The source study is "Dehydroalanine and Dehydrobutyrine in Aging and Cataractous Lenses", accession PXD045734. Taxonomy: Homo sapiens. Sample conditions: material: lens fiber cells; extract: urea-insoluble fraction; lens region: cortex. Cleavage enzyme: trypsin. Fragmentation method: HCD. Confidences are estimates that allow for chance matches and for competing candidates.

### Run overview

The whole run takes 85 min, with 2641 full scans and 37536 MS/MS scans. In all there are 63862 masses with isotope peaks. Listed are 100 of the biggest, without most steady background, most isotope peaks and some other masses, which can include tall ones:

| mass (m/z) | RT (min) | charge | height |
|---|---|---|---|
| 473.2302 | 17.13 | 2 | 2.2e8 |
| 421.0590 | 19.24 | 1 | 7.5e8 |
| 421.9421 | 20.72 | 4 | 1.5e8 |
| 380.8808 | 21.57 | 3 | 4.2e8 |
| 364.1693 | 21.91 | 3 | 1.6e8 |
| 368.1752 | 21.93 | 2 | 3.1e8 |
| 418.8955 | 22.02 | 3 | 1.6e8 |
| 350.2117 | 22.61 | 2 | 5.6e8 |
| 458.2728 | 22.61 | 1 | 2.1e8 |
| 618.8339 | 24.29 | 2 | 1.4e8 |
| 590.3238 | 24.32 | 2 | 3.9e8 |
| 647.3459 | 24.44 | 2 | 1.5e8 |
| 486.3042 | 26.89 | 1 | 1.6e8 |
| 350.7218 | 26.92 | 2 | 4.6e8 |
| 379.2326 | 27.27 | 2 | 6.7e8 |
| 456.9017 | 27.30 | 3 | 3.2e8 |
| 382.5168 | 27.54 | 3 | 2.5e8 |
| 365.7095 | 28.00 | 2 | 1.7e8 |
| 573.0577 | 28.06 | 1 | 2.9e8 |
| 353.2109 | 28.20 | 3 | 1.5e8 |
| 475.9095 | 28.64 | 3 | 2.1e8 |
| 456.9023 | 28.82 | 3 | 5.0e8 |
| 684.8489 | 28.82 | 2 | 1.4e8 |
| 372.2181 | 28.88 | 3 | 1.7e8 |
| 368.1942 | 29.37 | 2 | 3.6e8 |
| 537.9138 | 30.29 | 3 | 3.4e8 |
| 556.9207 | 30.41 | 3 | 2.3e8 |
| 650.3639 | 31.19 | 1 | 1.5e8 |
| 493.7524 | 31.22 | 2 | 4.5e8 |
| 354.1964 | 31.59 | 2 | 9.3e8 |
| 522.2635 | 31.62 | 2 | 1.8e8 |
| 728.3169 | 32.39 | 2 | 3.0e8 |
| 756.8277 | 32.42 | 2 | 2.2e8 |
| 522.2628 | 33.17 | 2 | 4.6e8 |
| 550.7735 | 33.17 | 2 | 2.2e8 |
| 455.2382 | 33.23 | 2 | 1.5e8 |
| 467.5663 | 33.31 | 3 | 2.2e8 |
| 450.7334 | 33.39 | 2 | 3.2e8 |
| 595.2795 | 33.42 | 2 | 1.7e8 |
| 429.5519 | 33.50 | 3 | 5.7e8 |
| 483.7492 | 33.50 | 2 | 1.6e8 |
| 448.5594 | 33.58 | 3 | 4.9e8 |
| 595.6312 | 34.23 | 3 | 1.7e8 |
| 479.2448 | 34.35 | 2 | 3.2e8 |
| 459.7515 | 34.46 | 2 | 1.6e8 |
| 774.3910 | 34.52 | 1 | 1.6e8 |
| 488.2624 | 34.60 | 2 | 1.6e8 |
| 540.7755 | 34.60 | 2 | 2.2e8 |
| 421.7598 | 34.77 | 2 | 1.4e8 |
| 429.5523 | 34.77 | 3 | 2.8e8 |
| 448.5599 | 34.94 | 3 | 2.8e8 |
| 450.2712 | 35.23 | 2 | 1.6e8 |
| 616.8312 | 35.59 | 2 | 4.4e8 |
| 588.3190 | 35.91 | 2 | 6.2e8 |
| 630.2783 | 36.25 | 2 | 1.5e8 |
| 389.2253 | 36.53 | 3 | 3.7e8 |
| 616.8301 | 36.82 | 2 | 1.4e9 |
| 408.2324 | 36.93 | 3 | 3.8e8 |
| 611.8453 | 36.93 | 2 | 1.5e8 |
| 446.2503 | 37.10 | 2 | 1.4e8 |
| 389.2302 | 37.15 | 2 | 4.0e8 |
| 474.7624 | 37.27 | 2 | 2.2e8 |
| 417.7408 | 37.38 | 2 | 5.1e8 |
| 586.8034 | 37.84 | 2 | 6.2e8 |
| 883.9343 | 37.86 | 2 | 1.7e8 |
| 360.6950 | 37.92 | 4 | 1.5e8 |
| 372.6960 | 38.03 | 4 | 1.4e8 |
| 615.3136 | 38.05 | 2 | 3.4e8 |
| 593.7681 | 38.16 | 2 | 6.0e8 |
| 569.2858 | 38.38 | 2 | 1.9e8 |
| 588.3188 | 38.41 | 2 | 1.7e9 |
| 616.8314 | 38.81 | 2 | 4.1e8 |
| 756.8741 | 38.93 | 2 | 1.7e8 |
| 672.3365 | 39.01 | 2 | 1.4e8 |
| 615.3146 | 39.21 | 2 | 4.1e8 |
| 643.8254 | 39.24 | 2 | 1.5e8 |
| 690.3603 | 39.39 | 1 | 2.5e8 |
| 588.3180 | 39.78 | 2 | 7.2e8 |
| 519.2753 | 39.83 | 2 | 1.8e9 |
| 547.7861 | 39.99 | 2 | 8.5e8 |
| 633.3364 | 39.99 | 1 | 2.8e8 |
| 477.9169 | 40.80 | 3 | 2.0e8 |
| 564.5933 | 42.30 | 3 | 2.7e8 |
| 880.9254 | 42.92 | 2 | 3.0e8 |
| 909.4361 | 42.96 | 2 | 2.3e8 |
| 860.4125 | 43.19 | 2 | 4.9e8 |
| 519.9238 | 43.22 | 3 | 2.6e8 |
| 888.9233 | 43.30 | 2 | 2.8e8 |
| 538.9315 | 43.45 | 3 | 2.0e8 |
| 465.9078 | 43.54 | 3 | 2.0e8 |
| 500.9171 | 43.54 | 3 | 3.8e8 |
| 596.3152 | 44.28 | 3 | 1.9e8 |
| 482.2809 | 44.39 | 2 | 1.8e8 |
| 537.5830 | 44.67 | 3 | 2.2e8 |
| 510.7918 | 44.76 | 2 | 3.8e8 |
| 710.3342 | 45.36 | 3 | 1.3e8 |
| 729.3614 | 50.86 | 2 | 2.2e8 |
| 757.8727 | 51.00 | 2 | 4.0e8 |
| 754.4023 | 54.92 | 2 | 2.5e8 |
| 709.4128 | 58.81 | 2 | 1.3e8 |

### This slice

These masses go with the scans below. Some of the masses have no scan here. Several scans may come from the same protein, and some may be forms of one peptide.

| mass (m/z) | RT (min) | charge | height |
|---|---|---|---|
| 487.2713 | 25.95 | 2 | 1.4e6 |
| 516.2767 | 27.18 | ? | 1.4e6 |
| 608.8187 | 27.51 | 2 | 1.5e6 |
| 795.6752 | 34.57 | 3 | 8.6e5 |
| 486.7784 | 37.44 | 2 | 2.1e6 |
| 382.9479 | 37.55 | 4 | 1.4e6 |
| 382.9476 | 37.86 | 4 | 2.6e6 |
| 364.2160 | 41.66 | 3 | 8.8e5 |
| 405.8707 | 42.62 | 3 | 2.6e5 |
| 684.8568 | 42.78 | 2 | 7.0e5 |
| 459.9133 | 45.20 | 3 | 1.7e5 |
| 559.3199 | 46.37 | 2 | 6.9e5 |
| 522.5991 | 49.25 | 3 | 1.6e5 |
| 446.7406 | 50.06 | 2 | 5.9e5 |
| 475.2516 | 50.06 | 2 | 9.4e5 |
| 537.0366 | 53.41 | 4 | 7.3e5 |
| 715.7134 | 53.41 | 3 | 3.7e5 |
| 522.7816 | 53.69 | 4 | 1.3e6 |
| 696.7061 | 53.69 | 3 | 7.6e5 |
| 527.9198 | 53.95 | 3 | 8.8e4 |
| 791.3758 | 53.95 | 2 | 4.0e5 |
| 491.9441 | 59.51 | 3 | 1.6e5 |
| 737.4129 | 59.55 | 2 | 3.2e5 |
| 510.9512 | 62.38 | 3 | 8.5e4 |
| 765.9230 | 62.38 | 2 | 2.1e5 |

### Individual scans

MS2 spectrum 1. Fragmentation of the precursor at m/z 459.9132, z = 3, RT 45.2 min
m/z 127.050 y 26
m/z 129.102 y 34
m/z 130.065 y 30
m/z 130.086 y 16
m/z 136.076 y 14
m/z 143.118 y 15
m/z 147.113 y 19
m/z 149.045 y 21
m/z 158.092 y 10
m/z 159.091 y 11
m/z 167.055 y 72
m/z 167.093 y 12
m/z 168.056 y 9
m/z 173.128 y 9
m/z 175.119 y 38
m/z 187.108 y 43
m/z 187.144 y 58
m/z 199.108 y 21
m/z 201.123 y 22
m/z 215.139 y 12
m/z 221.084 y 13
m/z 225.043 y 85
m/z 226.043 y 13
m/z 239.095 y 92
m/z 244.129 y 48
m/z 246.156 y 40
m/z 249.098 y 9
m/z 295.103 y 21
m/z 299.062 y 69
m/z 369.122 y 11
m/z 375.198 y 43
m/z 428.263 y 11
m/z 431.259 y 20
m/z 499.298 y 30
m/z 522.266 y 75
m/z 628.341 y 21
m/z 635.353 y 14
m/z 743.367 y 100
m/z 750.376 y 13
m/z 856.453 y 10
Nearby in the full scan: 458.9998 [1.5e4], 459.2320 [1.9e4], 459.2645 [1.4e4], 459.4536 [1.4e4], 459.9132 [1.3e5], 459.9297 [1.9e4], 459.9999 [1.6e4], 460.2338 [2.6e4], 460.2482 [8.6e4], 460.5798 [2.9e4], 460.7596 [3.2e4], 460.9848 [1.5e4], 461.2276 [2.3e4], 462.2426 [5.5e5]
Peptide: [+57.0215]-RLTAEDLFEAR
Estimated confidence: favoured
Other contenders: n/a
What each peak is: 743.367 is b6 | 522.266 is y4 | 375.198 is y3 | 246.156 is y2 | 175.119 is y1 | 499.298 is b4 | 628.341 is b5 | 635.353 is y5 | 750.376 is y6 | 428.263 is b3 | 856.453 is b7 | 158.092 is y1-NH3

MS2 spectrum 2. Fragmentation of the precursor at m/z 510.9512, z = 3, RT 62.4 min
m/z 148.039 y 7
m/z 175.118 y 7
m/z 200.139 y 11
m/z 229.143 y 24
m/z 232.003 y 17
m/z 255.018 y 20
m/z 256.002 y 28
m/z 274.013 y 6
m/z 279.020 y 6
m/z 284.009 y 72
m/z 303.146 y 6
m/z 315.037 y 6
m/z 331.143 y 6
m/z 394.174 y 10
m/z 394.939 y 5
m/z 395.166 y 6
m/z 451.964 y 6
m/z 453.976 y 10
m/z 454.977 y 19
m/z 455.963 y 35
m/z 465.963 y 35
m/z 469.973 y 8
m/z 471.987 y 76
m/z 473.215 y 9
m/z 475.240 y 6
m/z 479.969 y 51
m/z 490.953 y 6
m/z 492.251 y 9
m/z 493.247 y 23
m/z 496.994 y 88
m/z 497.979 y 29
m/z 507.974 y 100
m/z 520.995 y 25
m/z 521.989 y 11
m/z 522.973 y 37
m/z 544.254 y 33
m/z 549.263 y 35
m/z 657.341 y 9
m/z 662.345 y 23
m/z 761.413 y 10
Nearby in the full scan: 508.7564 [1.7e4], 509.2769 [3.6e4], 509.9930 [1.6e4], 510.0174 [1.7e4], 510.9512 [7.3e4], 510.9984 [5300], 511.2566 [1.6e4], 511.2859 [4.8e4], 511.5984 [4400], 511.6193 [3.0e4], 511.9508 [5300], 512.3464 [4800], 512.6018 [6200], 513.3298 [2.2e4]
Peptide: [+57.0215]-C[+57.0215]LAAALIVLTESGR
Estimated confidence: outside chance
Other contenders: n/a
What each peak is: 549.263 is y5 | 544.254 is b5 | 662.345 is y6 | 761.413 is y7 | 657.341 is b6 | 473.215 is b4 | 175.118 is y1 | 331.143 is b2 | 303.146 is a2

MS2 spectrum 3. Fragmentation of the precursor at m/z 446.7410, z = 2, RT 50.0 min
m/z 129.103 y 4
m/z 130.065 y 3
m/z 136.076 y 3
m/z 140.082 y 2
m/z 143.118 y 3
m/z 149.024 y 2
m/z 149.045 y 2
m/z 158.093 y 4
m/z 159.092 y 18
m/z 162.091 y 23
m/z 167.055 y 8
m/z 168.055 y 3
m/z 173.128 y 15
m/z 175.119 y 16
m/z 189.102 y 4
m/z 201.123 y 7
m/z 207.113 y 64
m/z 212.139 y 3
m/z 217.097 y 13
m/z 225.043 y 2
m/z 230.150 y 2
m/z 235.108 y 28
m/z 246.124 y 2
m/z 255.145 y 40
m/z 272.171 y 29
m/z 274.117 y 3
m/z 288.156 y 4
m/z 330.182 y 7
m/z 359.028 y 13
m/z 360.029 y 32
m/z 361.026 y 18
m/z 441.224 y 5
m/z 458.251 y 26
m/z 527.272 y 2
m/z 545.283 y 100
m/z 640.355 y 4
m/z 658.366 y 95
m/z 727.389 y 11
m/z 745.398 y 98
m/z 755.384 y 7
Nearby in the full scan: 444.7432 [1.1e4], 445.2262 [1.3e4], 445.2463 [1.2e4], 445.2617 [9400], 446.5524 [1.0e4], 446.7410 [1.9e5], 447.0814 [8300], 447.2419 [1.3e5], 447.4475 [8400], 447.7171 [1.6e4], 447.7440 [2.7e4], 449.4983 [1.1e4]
Peptide: FSLSWPR
Estimated confidence: secure
Other contenders: n/a
What each peak is: 545.283 is y4 | 745.398 is y6 | 658.366 is y5 | 207.113 is a2 | 255.145 is y2-NH3 | 272.171 is y2 | 235.108 is b2 | 458.251 is y3 | 159.092 is imm(W) | 175.119 is y1 | 173.128 is int(SL-CO) | 217.097 is b2-H2O | 727.389 is y6-H2O | 201.123 is int(SL) | 330.182 is b3-H2O | 441.224 is y3-NH3 | 640.355 is y5-H2O | 158.093 is y1-NH3 | 288.156 is int(SLS) | 274.117 is int(SW) | 246.124 is int(SW-CO) | 527.272 is y4-H2O

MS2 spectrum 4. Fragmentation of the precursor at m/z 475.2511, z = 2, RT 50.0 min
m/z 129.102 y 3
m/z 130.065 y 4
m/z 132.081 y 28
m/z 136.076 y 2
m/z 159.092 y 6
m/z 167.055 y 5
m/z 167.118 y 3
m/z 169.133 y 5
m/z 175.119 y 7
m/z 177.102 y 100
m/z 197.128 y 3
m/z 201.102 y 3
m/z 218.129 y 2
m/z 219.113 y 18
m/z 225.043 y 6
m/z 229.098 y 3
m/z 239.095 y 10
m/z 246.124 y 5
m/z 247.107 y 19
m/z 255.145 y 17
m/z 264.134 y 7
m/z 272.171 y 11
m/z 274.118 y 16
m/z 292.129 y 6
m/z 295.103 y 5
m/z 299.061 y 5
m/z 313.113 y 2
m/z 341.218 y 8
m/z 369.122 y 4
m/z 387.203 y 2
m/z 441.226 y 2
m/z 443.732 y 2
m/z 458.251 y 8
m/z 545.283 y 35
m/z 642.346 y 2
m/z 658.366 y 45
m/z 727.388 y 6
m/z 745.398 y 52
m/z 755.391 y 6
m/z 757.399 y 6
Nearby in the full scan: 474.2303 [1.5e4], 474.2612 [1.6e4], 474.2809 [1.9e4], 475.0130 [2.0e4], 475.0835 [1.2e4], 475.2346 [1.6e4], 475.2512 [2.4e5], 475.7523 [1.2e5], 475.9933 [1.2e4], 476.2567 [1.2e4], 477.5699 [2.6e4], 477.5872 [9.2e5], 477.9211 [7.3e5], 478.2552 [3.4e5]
Against scan 3, the neutral mass is about 57.02 Da heavier. Shared peaks include that scan's y1, y2, y3, y4, y5 and y6. Shifted by that mass: scan 3's b2 to 292.129.
Peptide: [+57.0215]-FSLSWPR
Estimated confidence: probable
Other contenders: n/a
What each peak is: 177.102 is a1 | 745.398 is y6 | 658.366 is y5 | 545.283 is y4 | 255.145 is y2-NH3 | 274.118 is b2-H2O | 272.171 is y2 | 458.251 is y3 | 175.119 is y1 | 264.134 is a2 | 292.129 is b2 | 727.388 is y6-H2O | 159.092 is imm(W) | 441.226 is y3-NH3 | 387.203 is b3-H2O

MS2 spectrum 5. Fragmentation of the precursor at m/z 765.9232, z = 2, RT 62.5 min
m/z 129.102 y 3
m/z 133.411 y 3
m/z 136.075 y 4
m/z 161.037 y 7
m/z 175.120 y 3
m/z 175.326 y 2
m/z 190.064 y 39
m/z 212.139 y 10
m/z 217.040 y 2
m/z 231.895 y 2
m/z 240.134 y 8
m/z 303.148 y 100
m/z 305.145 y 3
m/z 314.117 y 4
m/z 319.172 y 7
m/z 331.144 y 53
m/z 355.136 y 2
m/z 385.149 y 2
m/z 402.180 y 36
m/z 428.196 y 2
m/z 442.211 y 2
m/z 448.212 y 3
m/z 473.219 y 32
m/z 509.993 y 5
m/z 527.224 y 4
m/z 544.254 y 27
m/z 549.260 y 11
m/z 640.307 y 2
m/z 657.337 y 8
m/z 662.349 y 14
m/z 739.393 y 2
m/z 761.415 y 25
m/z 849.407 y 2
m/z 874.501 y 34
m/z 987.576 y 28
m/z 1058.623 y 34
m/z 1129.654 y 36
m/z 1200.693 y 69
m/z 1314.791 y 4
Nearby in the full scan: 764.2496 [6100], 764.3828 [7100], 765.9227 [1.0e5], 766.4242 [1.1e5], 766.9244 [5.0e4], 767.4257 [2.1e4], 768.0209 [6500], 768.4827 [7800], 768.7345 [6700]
Peptide: unidentified

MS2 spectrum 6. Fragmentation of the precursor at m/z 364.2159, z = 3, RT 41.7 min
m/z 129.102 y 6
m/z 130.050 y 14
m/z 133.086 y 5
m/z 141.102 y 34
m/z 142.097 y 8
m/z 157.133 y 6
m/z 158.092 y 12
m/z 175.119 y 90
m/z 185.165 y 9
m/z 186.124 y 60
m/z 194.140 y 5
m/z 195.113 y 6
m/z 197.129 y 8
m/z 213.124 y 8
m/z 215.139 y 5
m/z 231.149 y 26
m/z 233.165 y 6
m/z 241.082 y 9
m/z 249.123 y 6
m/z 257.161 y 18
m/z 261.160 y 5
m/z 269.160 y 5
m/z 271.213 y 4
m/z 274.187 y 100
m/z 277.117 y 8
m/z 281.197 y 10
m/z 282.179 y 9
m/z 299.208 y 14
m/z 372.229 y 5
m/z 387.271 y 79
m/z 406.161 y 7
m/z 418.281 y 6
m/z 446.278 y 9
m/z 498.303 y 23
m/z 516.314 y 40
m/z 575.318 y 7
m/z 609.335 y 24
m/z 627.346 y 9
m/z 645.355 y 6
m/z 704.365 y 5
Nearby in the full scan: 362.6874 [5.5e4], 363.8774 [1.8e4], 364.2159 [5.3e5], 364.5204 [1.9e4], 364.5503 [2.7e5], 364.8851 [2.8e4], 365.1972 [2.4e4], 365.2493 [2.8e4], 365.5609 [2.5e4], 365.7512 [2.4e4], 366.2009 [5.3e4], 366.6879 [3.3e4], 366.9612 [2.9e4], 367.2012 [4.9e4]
Peptide: [+57.0215]-KLFEELVR
Estimated confidence: favoured
Other contenders: K[+57.0215]LFEELVR, outside chance
The peaks do not settle the modification site.
What each peak is, taking the likeliest candidate: 274.187 is y2 | 175.119 is y1 | 387.271 is y3 | 186.124 is b1 | 516.314 is y4 | 141.102 is b2-H2O(2+) | 498.303 is y4-H2O | 257.161 is y2-NH3 | 299.208 is b2 | 158.092 is y1-NH3 | 281.197 is b2-H2O | 282.179 is b2-NH3 | 627.346 is y5-H2O | 446.278 is b3 | 277.117 is int(FE) | 406.161 is int(FEE) | 575.318 is b4 | 645.355 is y5 | 418.281 is a3 | 233.165 is int(LF-CO) | 249.123 is int(FE-CO) | 261.160 is int(LF) | 704.365 is b5 | 194.140 is y3(2+) | 271.213 is a2

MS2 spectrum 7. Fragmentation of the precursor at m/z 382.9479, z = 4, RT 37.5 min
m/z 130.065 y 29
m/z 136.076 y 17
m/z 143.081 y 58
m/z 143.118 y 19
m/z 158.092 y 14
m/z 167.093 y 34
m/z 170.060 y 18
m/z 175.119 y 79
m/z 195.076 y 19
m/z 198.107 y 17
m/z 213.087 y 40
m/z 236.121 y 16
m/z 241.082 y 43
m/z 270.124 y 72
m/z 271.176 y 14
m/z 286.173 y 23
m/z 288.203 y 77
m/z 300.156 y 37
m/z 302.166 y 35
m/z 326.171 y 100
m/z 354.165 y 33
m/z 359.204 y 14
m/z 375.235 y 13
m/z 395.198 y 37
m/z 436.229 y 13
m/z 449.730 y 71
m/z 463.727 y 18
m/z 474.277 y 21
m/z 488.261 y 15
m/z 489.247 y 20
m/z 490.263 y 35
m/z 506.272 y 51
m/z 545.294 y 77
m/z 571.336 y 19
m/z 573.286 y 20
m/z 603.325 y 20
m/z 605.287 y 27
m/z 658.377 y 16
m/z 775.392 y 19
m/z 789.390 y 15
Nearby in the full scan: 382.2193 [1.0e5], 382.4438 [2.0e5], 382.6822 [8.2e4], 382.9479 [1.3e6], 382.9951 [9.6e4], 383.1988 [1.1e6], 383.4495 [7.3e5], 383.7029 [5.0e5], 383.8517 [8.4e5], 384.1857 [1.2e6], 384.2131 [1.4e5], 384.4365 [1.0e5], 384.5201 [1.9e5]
Peptide: none found

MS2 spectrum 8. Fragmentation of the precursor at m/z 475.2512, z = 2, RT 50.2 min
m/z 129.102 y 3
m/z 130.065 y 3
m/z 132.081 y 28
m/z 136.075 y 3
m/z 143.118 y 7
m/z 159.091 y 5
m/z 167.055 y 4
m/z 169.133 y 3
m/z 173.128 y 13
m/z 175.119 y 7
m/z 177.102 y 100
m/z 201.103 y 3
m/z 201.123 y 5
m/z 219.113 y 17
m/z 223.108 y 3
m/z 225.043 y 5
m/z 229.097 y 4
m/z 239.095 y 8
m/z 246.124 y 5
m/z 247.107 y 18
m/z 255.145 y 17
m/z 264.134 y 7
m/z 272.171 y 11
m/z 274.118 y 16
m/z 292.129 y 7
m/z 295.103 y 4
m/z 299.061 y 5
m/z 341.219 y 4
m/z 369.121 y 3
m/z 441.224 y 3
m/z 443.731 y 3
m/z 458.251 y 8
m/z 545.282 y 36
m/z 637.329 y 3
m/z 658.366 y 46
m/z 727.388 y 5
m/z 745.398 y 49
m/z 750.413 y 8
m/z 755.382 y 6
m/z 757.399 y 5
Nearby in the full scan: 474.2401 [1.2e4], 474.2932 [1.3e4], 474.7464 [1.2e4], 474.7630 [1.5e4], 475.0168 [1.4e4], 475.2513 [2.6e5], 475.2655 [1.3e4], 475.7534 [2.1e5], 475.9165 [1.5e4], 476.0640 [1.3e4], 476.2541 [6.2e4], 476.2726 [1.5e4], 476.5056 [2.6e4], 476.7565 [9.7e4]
Same precursor as scan 4 and at about the same time. Recurring here: that scan's b2, y1, y2, y3, y4, y5 and y6.
Peptide: [+57.0215]-FSLSWPR
Estimated confidence: probable
Other contenders: n/a
What each peak is: 177.102 is a1 | 745.398 is y6 | 658.366 is y5 | 545.282 is y4 | 255.145 is y2-NH3 | 274.118 is b2-H2O | 173.128 is int(SL-CO) | 272.171 is y2 | 458.251 is y3 | 264.134 is a2 | 175.119 is y1 | 292.129 is b2 | 159.091 is imm(W) | 727.388 is y6-H2O | 201.123 is int(SL) | 441.224 is y3-NH3

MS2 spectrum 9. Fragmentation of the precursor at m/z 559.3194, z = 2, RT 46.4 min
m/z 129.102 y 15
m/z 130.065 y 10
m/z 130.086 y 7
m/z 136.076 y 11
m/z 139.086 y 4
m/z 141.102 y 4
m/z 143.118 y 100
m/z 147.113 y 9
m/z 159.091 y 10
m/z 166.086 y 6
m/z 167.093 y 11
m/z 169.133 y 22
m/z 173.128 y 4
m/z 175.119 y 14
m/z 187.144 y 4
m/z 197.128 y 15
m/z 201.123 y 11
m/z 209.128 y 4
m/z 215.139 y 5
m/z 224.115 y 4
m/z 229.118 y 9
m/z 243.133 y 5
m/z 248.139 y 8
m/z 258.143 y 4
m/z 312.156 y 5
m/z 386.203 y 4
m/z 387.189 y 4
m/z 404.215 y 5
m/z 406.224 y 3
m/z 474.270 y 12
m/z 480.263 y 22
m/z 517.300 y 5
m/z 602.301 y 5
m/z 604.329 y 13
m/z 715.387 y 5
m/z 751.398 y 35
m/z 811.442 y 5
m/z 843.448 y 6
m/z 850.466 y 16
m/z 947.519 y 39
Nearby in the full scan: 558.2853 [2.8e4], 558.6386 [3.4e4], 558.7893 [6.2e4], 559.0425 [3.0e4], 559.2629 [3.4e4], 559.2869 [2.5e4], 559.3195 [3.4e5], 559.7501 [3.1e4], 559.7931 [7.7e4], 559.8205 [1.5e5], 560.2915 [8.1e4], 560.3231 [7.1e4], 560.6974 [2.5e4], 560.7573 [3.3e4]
Peptide: [+57.0215]-LPVFSLQEK
Estimated confidence: probable
Other contenders: n/a
What each peak is: 143.118 is a1 | 947.519 is y8 | 751.398 is y6 | 169.133 is int(PV-CO) | 850.466 is y7 | 197.128 is int(PV) | 129.102 is y1-H2O | 604.329 is y5 | 201.123 is int(SL) | 147.113 is y1 | 130.086 is y1-NH3 | 404.215 is y3 | 517.300 is y4 | 387.189 is y3-NH3 | 386.203 is y3-H2O | 173.128 is int(SL-CO) | 258.143 is y2-H2O

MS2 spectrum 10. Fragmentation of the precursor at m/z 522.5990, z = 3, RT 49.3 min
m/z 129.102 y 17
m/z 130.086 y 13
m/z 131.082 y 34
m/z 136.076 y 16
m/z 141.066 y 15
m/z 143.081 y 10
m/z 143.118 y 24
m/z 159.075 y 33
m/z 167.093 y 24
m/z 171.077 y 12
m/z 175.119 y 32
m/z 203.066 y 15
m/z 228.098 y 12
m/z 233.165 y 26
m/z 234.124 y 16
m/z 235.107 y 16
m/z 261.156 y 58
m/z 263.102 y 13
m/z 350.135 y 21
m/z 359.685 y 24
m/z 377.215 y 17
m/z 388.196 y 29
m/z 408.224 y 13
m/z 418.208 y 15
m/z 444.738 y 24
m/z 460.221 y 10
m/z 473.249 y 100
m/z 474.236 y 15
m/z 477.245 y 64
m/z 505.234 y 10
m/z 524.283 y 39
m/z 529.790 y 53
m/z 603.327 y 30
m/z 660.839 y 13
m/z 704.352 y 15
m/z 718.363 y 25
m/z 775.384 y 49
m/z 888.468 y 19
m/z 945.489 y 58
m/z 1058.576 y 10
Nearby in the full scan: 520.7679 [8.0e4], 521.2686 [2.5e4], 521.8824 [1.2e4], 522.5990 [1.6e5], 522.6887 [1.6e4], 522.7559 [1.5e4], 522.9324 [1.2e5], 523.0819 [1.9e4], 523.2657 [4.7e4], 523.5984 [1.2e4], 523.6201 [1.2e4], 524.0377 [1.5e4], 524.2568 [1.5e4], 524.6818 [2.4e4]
Peptide: GTSDFLGLGH[+57.0215]FTTR
Estimated confidence: probable
Other contenders: n/a
What each peak is: 473.249 is y8(2+) | 945.489 is y8 | 529.790 is y9(2+) | 775.384 is y6 | 524.283 is y4 | 131.082 is a2 | 159.075 is b2 | 175.119 is y1 | 603.327 is y10(2+) | 388.196 is y6(2+) | 718.363 is y5 | 444.738 is y7(2+) | 359.685 is y5(2+) | 350.135 is int(SDF) | 888.468 is y7 | 377.215 is y3 | 235.107 is int(DF-CO) | 704.352 is y12(2+) | 141.066 is b2-H2O | 203.066 is int(SD) | 660.839 is y11(2+) | 263.102 is int(DF) | 228.098 is b3-H2O | 1058.576 is y9

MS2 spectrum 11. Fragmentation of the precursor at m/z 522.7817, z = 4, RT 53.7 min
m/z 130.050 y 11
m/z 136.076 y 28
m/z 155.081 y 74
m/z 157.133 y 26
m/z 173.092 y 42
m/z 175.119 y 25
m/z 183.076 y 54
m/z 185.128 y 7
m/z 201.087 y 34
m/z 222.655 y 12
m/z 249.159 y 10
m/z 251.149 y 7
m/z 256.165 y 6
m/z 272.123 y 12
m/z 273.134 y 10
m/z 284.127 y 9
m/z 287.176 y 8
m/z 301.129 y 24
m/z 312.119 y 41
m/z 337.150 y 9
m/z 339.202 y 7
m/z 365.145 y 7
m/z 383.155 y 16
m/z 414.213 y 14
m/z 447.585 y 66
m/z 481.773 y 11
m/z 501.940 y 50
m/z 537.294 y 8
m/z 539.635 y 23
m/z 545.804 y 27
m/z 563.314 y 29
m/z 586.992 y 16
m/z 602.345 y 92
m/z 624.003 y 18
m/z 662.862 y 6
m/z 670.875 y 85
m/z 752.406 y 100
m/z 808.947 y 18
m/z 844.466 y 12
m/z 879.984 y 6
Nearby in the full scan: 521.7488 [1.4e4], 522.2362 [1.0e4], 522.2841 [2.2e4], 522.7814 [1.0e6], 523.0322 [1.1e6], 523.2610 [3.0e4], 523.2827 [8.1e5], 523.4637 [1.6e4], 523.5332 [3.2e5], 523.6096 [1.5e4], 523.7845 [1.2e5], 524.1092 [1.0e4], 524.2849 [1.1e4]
Peptide: EAEAAIYHLQLFEELRR
Estimated confidence: secure
Other contenders: n/a
What each peak is: 752.406 is y11(2+) | 602.345 is y9(2+) | 670.875 is y10(2+) | 447.585 is y10(3+) | 183.076 is b2-H2O | 501.940 is y11(3+) | 173.092 is a2 | 312.119 is b3-H2O | 201.087 is b2 | 563.314 is y13(3+) | 136.076 is imm(Y) | 545.804 is y8(2+) | 157.133 is int(AI-CO) | 175.119 is y1 | 301.129 is int(YH) | 539.635 is y12(3+) | 808.947 is y12(2+) | 383.155 is b4-H2O | 586.992 is y14(3+) | 414.213 is int(IYH) | 844.466 is y13(2+) | 222.655 is y3(2+) | 272.123 is int(AEA) | 481.773 is y7(2+) | 273.134 is int(YH-CO) | 537.294 is y8-NH3(2+) | 287.176 is y4(2+) | 251.149 is int(HL) | 185.128 is int(AI) | 256.165 is int(AAI) | 879.984 is y14(2+)

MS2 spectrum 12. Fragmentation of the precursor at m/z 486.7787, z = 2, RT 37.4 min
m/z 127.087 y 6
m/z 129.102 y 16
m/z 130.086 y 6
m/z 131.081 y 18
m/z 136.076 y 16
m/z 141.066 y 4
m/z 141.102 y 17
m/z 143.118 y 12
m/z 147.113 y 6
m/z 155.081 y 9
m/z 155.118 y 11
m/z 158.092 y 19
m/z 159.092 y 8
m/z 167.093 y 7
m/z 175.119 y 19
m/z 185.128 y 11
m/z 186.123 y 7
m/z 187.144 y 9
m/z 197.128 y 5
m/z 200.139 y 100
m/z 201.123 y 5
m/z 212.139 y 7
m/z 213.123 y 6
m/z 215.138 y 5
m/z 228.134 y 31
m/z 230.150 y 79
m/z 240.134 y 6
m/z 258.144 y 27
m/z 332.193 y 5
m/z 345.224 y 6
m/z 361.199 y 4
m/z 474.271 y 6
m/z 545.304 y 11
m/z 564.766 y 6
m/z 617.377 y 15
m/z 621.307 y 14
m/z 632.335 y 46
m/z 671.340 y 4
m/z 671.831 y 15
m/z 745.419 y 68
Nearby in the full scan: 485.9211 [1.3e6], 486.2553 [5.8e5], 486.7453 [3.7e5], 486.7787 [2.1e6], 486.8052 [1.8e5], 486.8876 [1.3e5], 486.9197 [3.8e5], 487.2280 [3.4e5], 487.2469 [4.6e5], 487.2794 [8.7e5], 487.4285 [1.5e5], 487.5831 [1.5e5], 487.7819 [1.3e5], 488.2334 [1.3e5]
Peptide: [+57.0215]-GLLSAEVAR
Estimated confidence: favoured
Other contenders: n/a
What each peak is: 200.139 is a2 | 745.419 is y7 | 632.335 is y6 | 228.134 is b2 | 175.119 is y1 | 158.092 is y1-NH3 | 545.304 is y5 | 345.224 is y3 | 474.271 is y4 | 201.123 is int(LS)

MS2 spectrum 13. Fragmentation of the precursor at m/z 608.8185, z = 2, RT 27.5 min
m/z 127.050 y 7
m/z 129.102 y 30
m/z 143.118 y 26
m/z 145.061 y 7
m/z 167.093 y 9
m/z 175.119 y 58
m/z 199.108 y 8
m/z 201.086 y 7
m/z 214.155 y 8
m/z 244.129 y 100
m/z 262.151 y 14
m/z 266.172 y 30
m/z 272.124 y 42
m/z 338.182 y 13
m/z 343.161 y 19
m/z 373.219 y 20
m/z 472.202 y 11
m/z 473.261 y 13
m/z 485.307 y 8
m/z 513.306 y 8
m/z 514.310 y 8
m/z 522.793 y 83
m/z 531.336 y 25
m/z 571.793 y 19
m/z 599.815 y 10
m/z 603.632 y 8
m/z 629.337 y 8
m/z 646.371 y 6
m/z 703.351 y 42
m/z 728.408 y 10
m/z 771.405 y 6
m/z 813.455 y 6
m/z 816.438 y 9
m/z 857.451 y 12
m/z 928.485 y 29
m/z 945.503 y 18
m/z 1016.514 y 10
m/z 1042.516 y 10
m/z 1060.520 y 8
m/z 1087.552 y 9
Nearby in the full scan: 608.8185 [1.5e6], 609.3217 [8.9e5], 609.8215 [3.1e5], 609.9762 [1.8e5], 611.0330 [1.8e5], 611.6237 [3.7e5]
Peptide: [+57.0215]-DVAEVDTVRR
Estimated confidence: favoured
Other contenders: D[+57.0215]VAEVDTVRR, outside chance
The peaks do not settle the modification site.
What each peak is, taking the likeliest candidate: 244.129 is a2 | 522.793 is y9(2+) | 175.119 is y1 | 272.124 is b2 | 928.485 is y8-NH3 | 531.336 is y4 | 373.219 is y6(2+) | 343.161 is b3 | 945.503 is y8 | 473.261 is y8(2+) | 857.451 is y7-NH3 | 472.202 is b4 | 1042.516 is b9 | 728.408 is y6-NH3 | 599.815 is precursor-H2O(2+) | 514.310 is y4-NH3 | 629.337 is y5-NH3 | 145.061 is a1 | 201.086 is int(AE)

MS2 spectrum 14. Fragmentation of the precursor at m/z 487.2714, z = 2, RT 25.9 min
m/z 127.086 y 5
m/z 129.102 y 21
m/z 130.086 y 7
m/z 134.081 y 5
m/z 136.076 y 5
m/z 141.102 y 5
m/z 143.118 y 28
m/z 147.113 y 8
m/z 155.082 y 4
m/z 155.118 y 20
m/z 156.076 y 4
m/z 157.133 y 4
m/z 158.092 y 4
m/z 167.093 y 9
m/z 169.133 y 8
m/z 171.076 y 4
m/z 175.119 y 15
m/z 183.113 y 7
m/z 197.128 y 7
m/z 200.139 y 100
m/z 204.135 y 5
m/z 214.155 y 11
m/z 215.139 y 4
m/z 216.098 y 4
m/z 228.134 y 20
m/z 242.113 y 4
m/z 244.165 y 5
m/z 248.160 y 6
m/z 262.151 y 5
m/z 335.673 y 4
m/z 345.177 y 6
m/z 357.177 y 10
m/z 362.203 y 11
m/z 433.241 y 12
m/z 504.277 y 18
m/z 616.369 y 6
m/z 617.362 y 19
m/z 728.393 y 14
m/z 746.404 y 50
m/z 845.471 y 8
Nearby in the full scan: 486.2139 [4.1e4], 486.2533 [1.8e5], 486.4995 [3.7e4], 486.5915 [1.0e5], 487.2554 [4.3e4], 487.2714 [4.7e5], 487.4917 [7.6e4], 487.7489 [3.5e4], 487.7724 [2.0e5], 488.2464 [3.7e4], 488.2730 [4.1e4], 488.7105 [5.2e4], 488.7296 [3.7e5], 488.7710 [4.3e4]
Peptide: [+57.0215]-AVELAANTK
Estimated confidence: favoured
Other contenders: n/a
What each peak is: 200.139 is a2 | 746.404 is y7 | 129.102 is y1-H2O | 228.134 is b2 | 617.362 is y6 | 504.277 is y5 | 728.393 is y7-H2O | 433.241 is y4 | 362.203 is y3 | 357.177 is b3 | 147.113 is y1 | 845.471 is y8 | 130.086 is y1-NH3 | 345.177 is y3-NH3 | 248.160 is y2 | 216.098 is int(NT)

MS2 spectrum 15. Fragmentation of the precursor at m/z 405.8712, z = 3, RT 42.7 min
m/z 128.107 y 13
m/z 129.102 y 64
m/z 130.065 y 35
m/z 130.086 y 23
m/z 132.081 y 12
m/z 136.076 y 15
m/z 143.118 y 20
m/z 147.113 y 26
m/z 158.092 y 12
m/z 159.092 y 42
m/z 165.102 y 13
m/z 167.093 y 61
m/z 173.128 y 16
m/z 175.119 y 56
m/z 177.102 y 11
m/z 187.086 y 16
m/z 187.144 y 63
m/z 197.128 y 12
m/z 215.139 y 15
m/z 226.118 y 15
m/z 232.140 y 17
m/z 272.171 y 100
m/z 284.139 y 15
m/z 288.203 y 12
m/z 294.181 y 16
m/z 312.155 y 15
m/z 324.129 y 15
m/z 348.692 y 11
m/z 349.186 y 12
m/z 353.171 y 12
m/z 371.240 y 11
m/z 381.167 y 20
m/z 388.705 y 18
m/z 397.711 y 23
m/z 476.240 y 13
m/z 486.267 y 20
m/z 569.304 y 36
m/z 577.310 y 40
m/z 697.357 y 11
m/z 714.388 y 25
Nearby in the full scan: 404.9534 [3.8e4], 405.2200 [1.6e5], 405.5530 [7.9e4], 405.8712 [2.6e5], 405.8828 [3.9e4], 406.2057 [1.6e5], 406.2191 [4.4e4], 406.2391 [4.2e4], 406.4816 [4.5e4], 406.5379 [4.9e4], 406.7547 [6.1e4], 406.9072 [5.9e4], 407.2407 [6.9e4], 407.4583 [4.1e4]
Peptide: not identified

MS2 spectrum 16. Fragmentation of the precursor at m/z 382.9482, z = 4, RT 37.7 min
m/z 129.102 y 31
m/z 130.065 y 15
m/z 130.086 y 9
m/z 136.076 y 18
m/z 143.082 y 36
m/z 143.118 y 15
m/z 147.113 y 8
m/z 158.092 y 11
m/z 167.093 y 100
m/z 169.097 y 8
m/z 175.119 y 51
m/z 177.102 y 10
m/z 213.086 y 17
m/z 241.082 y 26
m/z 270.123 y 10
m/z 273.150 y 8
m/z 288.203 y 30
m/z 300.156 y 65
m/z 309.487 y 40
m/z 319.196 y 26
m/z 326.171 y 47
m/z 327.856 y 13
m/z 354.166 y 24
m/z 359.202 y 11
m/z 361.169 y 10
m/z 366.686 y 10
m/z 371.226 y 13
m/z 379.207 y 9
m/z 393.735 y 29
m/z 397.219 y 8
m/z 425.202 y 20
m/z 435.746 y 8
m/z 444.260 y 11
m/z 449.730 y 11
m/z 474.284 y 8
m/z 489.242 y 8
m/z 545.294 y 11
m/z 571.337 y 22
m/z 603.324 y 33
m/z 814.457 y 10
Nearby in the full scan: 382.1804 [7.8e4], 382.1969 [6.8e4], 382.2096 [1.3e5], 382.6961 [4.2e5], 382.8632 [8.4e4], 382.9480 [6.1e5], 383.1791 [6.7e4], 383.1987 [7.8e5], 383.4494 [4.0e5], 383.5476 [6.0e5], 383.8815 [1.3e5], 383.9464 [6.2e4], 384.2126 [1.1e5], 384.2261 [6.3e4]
Peptide: WTNHRVMEWLR via the M+1 peak
Estimated confidence: probable
Other contenders: n/a
What each peak is: 175.119 is y1 | 603.324 is y4 | 288.203 is y2 | 158.092 is y1-NH3 | 270.123 is b4(2+) | 474.284 is y3

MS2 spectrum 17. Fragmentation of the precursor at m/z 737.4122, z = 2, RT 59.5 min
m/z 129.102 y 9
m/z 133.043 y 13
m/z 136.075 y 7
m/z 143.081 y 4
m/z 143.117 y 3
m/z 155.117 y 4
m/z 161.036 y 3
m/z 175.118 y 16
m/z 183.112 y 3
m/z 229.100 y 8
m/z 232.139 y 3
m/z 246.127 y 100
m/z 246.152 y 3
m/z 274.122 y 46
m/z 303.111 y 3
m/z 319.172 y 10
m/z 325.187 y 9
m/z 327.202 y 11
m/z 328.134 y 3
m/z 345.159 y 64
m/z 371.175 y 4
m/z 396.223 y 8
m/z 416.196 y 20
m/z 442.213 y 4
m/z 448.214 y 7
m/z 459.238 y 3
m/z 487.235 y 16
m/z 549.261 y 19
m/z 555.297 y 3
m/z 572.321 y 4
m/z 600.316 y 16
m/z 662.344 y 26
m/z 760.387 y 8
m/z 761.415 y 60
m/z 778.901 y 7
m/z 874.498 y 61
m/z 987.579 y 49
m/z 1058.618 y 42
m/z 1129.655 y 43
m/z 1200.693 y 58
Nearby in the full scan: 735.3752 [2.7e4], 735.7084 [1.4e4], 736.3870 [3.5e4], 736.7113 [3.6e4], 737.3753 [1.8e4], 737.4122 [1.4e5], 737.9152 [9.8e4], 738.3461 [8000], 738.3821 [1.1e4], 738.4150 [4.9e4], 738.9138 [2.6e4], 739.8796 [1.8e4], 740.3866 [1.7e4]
Peptide: C[+57.0215]LAAALIVLTESGR
Estimated confidence: secure
Other contenders: n/a
What each peak is: 246.127 is a2 | 345.159 is b3 | 874.498 is y8 | 761.415 is y7 | 1200.693 is y12 | 987.579 is y9 | 274.122 is b2 | 1129.655 is y11 | 1058.618 is y10 | 662.344 is y6 | 416.196 is b4 | 549.261 is y5 | 175.118 is y1 | 487.235 is b5 | 600.316 is b6 | 133.043 is a1 | 327.202 is int(LAAA) | 319.172 is y3 | 448.214 is y4 | 143.081 is int(AA) | 572.321 is a6 | 459.238 is a5 | 232.139 is y2

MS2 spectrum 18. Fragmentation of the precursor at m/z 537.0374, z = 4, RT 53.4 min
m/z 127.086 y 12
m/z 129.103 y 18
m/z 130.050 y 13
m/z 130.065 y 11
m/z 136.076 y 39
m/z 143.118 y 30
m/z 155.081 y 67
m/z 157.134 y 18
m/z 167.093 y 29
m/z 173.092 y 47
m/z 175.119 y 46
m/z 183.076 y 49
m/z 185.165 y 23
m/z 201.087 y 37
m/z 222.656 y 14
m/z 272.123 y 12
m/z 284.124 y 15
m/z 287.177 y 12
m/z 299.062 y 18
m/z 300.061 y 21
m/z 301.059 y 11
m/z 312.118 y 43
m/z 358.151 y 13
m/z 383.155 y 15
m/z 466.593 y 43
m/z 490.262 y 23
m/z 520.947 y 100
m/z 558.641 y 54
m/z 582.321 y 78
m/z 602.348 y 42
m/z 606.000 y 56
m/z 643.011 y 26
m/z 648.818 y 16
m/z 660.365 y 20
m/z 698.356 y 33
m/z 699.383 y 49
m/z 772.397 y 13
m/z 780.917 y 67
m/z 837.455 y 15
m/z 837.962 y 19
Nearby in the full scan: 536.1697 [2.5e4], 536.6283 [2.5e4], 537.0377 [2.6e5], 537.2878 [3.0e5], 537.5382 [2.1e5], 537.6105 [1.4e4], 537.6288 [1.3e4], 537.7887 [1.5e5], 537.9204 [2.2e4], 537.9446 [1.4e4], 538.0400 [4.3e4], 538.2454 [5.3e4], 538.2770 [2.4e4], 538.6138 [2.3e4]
Relative to scan 11, this peptide measures about 57.02 Da heavier. Shared peaks include scan 11's b2, y1, y3(2+), y4(2+) and y9(2+). Moved by the same mass, divided by the ion's charge: scan 11's y10(2+) to 699.383, y10(3+) to 466.593, y11(2+) to 780.917, y11(3+) to 520.947, y12(2+) to 837.455.
Peptide: EAEAAIYH[+57.0215]LQLFEELRR
Estimated confidence: probable
Other contenders: n/a
What each peak is: 520.947 is y11(3+) | 582.321 is y13(3+) | 780.917 is y11(2+) | 606.000 is y14(3+) | 558.641 is y12(3+) | 699.383 is y10(2+) | 183.076 is b2-H2O | 173.092 is a2 | 175.119 is y1 | 312.118 is b3-H2O | 466.593 is y10(3+) | 602.348 is y9(2+) | 136.076 is imm(Y) | 201.087 is b2 | 837.962 is y12(2+)+i | 383.155 is b4-H2O | 837.455 is y12(2+) | 222.656 is y3(2+) | 772.397 is y11-NH3(2+) | 358.151 is int(YH[+57.0215]) | 287.177 is y4(2+) | 272.123 is int(AEA)

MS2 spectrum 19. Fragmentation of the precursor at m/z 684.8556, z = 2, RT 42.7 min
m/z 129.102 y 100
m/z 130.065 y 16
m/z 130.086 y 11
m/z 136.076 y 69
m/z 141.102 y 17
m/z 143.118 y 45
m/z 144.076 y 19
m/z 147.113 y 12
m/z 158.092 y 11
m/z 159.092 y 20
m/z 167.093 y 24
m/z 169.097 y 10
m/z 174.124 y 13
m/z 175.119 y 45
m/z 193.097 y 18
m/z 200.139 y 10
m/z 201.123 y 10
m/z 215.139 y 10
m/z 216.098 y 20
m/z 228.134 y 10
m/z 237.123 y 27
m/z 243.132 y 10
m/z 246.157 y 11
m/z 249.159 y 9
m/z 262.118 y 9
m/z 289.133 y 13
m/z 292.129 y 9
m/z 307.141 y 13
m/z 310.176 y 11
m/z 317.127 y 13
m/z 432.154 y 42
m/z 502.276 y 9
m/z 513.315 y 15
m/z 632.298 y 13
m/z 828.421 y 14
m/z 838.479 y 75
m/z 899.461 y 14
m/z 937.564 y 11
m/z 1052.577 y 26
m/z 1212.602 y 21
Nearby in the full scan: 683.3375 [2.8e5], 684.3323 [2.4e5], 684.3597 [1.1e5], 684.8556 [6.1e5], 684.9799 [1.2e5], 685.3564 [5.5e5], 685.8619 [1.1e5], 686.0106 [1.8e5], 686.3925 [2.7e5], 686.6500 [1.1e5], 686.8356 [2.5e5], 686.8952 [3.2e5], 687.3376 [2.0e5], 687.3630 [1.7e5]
Peptide: [+57.0215]-VC[+57.0215]DVPLDQLPR
Estimated confidence: probable
Other contenders: n/a
What each peak is: 129.102 is a1 | 838.479 is y7 | 175.119 is y1 | 432.154 is b3 | 1052.577 is y9 | 1212.602 is y10 | 513.315 is y4 | 289.133 is a2 | 317.127 is b2 | 158.092 is y1-NH3

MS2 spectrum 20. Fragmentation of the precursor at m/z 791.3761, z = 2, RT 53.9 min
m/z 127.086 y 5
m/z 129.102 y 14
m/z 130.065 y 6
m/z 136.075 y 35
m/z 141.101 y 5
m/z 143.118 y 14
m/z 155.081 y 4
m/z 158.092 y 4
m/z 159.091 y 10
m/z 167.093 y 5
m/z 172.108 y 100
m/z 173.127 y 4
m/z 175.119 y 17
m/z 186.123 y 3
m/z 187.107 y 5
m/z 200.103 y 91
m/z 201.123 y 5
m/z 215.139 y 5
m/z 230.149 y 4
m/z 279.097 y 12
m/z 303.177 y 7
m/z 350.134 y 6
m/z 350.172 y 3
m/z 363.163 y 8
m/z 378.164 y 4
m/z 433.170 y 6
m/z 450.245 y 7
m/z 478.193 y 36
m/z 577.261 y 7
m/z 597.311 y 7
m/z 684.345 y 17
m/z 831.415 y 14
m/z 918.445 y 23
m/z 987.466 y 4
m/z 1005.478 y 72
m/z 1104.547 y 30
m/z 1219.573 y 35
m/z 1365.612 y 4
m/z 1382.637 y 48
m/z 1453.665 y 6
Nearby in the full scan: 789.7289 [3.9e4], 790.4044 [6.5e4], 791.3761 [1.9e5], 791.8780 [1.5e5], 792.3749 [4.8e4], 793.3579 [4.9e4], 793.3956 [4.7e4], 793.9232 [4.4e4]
Peptide: [+57.0215]-AAYDVSSFSFFQR
Estimated confidence: probable
Other contenders: n/a
What each peak is: 172.108 is a2 | 200.103 is b2 | 1005.478 is y8 | 1382.637 is y11 | 478.193 is b4 | 1219.573 is y10 | 136.075 is imm(Y) | 1104.547 is y9 | 918.445 is y7 | 684.345 is y5 | 175.119 is y1 | 831.415 is y6 | 279.097 is int(YD) | 363.163 is b3 | 597.311 is y4 | 303.177 is y2 | 450.245 is y3 | 577.261 is b5 | 350.134 is int(AYD) | 1453.665 is y12 | 187.107 is int(VS) | 158.092 is y1-NH3 | 378.164 is int(YDV) | 1365.612 is y11-NH3 | 987.466 is y8-H2O

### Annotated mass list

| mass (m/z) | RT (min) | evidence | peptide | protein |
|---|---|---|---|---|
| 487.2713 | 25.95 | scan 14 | [+57.0215]-AVELAANTK (uncertain) | TKT, if the peptide is right |
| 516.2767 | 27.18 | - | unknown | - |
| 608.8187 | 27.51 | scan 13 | [+57.0215]-DVAEVDTVRR (site uncertain) | PLEC |
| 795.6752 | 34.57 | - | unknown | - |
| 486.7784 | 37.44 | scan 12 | [+57.0215]-GLLSAEVAR (uncertain) | PLEC, if the peptide is right |
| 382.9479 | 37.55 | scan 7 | unknown | - |
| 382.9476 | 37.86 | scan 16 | WTNHRVMEWLR via the M+1 peak | - |
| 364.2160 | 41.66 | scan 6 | [+57.0215]-KLFEELVR (site uncertain) | a variant or close relative of PKM |
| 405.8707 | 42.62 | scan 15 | unknown | - |
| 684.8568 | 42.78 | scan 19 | [+57.0215]-VC[+57.0215]DVPLDQLPR | BPGM |
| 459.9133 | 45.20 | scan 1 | [+57.0215]-RLTAEDLFEAR (uncertain) | PLEC, if the peptide is right |
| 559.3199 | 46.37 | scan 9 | [+57.0215]-LPVFSLQEK | LCTL |
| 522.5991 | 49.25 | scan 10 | GTSDFLGLGH[+57.0215]FTTR | LCTL |
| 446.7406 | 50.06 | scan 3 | FSLSWPR | LCTL (or a close relative) |
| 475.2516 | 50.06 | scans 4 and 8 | [+57.0215]-FSLSWPR | LCTL (or a close relative) |
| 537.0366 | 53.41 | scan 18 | EAEAAIYH[+57.0215]LQLFEELRR | PKM |
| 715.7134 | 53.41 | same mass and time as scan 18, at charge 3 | EAEAAIYH[+57.0215]LQLFEELRR | PKM |
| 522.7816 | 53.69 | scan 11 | EAEAAIYHLQLFEELRR | PKM |
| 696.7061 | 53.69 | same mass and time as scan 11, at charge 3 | EAEAAIYHLQLFEELRR | PKM |
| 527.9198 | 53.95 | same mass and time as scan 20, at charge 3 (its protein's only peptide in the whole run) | [+57.0215]-AAYDVSSFSFFQR | YKT6 (rests on one peptide) |
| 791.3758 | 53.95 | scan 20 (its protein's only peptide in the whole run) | [+57.0215]-AAYDVSSFSFFQR | YKT6 (rests on one peptide) |
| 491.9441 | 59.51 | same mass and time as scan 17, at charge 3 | C[+57.0215]LAAALIVLTESGR | a variant or close relative of PKM |
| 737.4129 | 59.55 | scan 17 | C[+57.0215]LAAALIVLTESGR | a variant or close relative of PKM |
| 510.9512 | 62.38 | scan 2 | [+57.0215]-C[+57.0215]LAAALIVLTESGR (only a guess) | a variant or close relative of PKM, if the peptide is right |
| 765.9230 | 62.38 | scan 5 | unknown | - |

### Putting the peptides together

- Scans 3, 4, 8, 9 and 10: 3 peptides of Lactase-like protein (LCTL, Q6UWM7). These scans cover residues 110-116, 321-329 and 334-347 of its 567 residues. 1 of the peptides could also come from a close relative.
- Scans 6, 11, 17 and 18: 3 peptides of Pyruvate kinase PKM (PKM, P14618) or of its close relatives. Scan 2 may belong here too.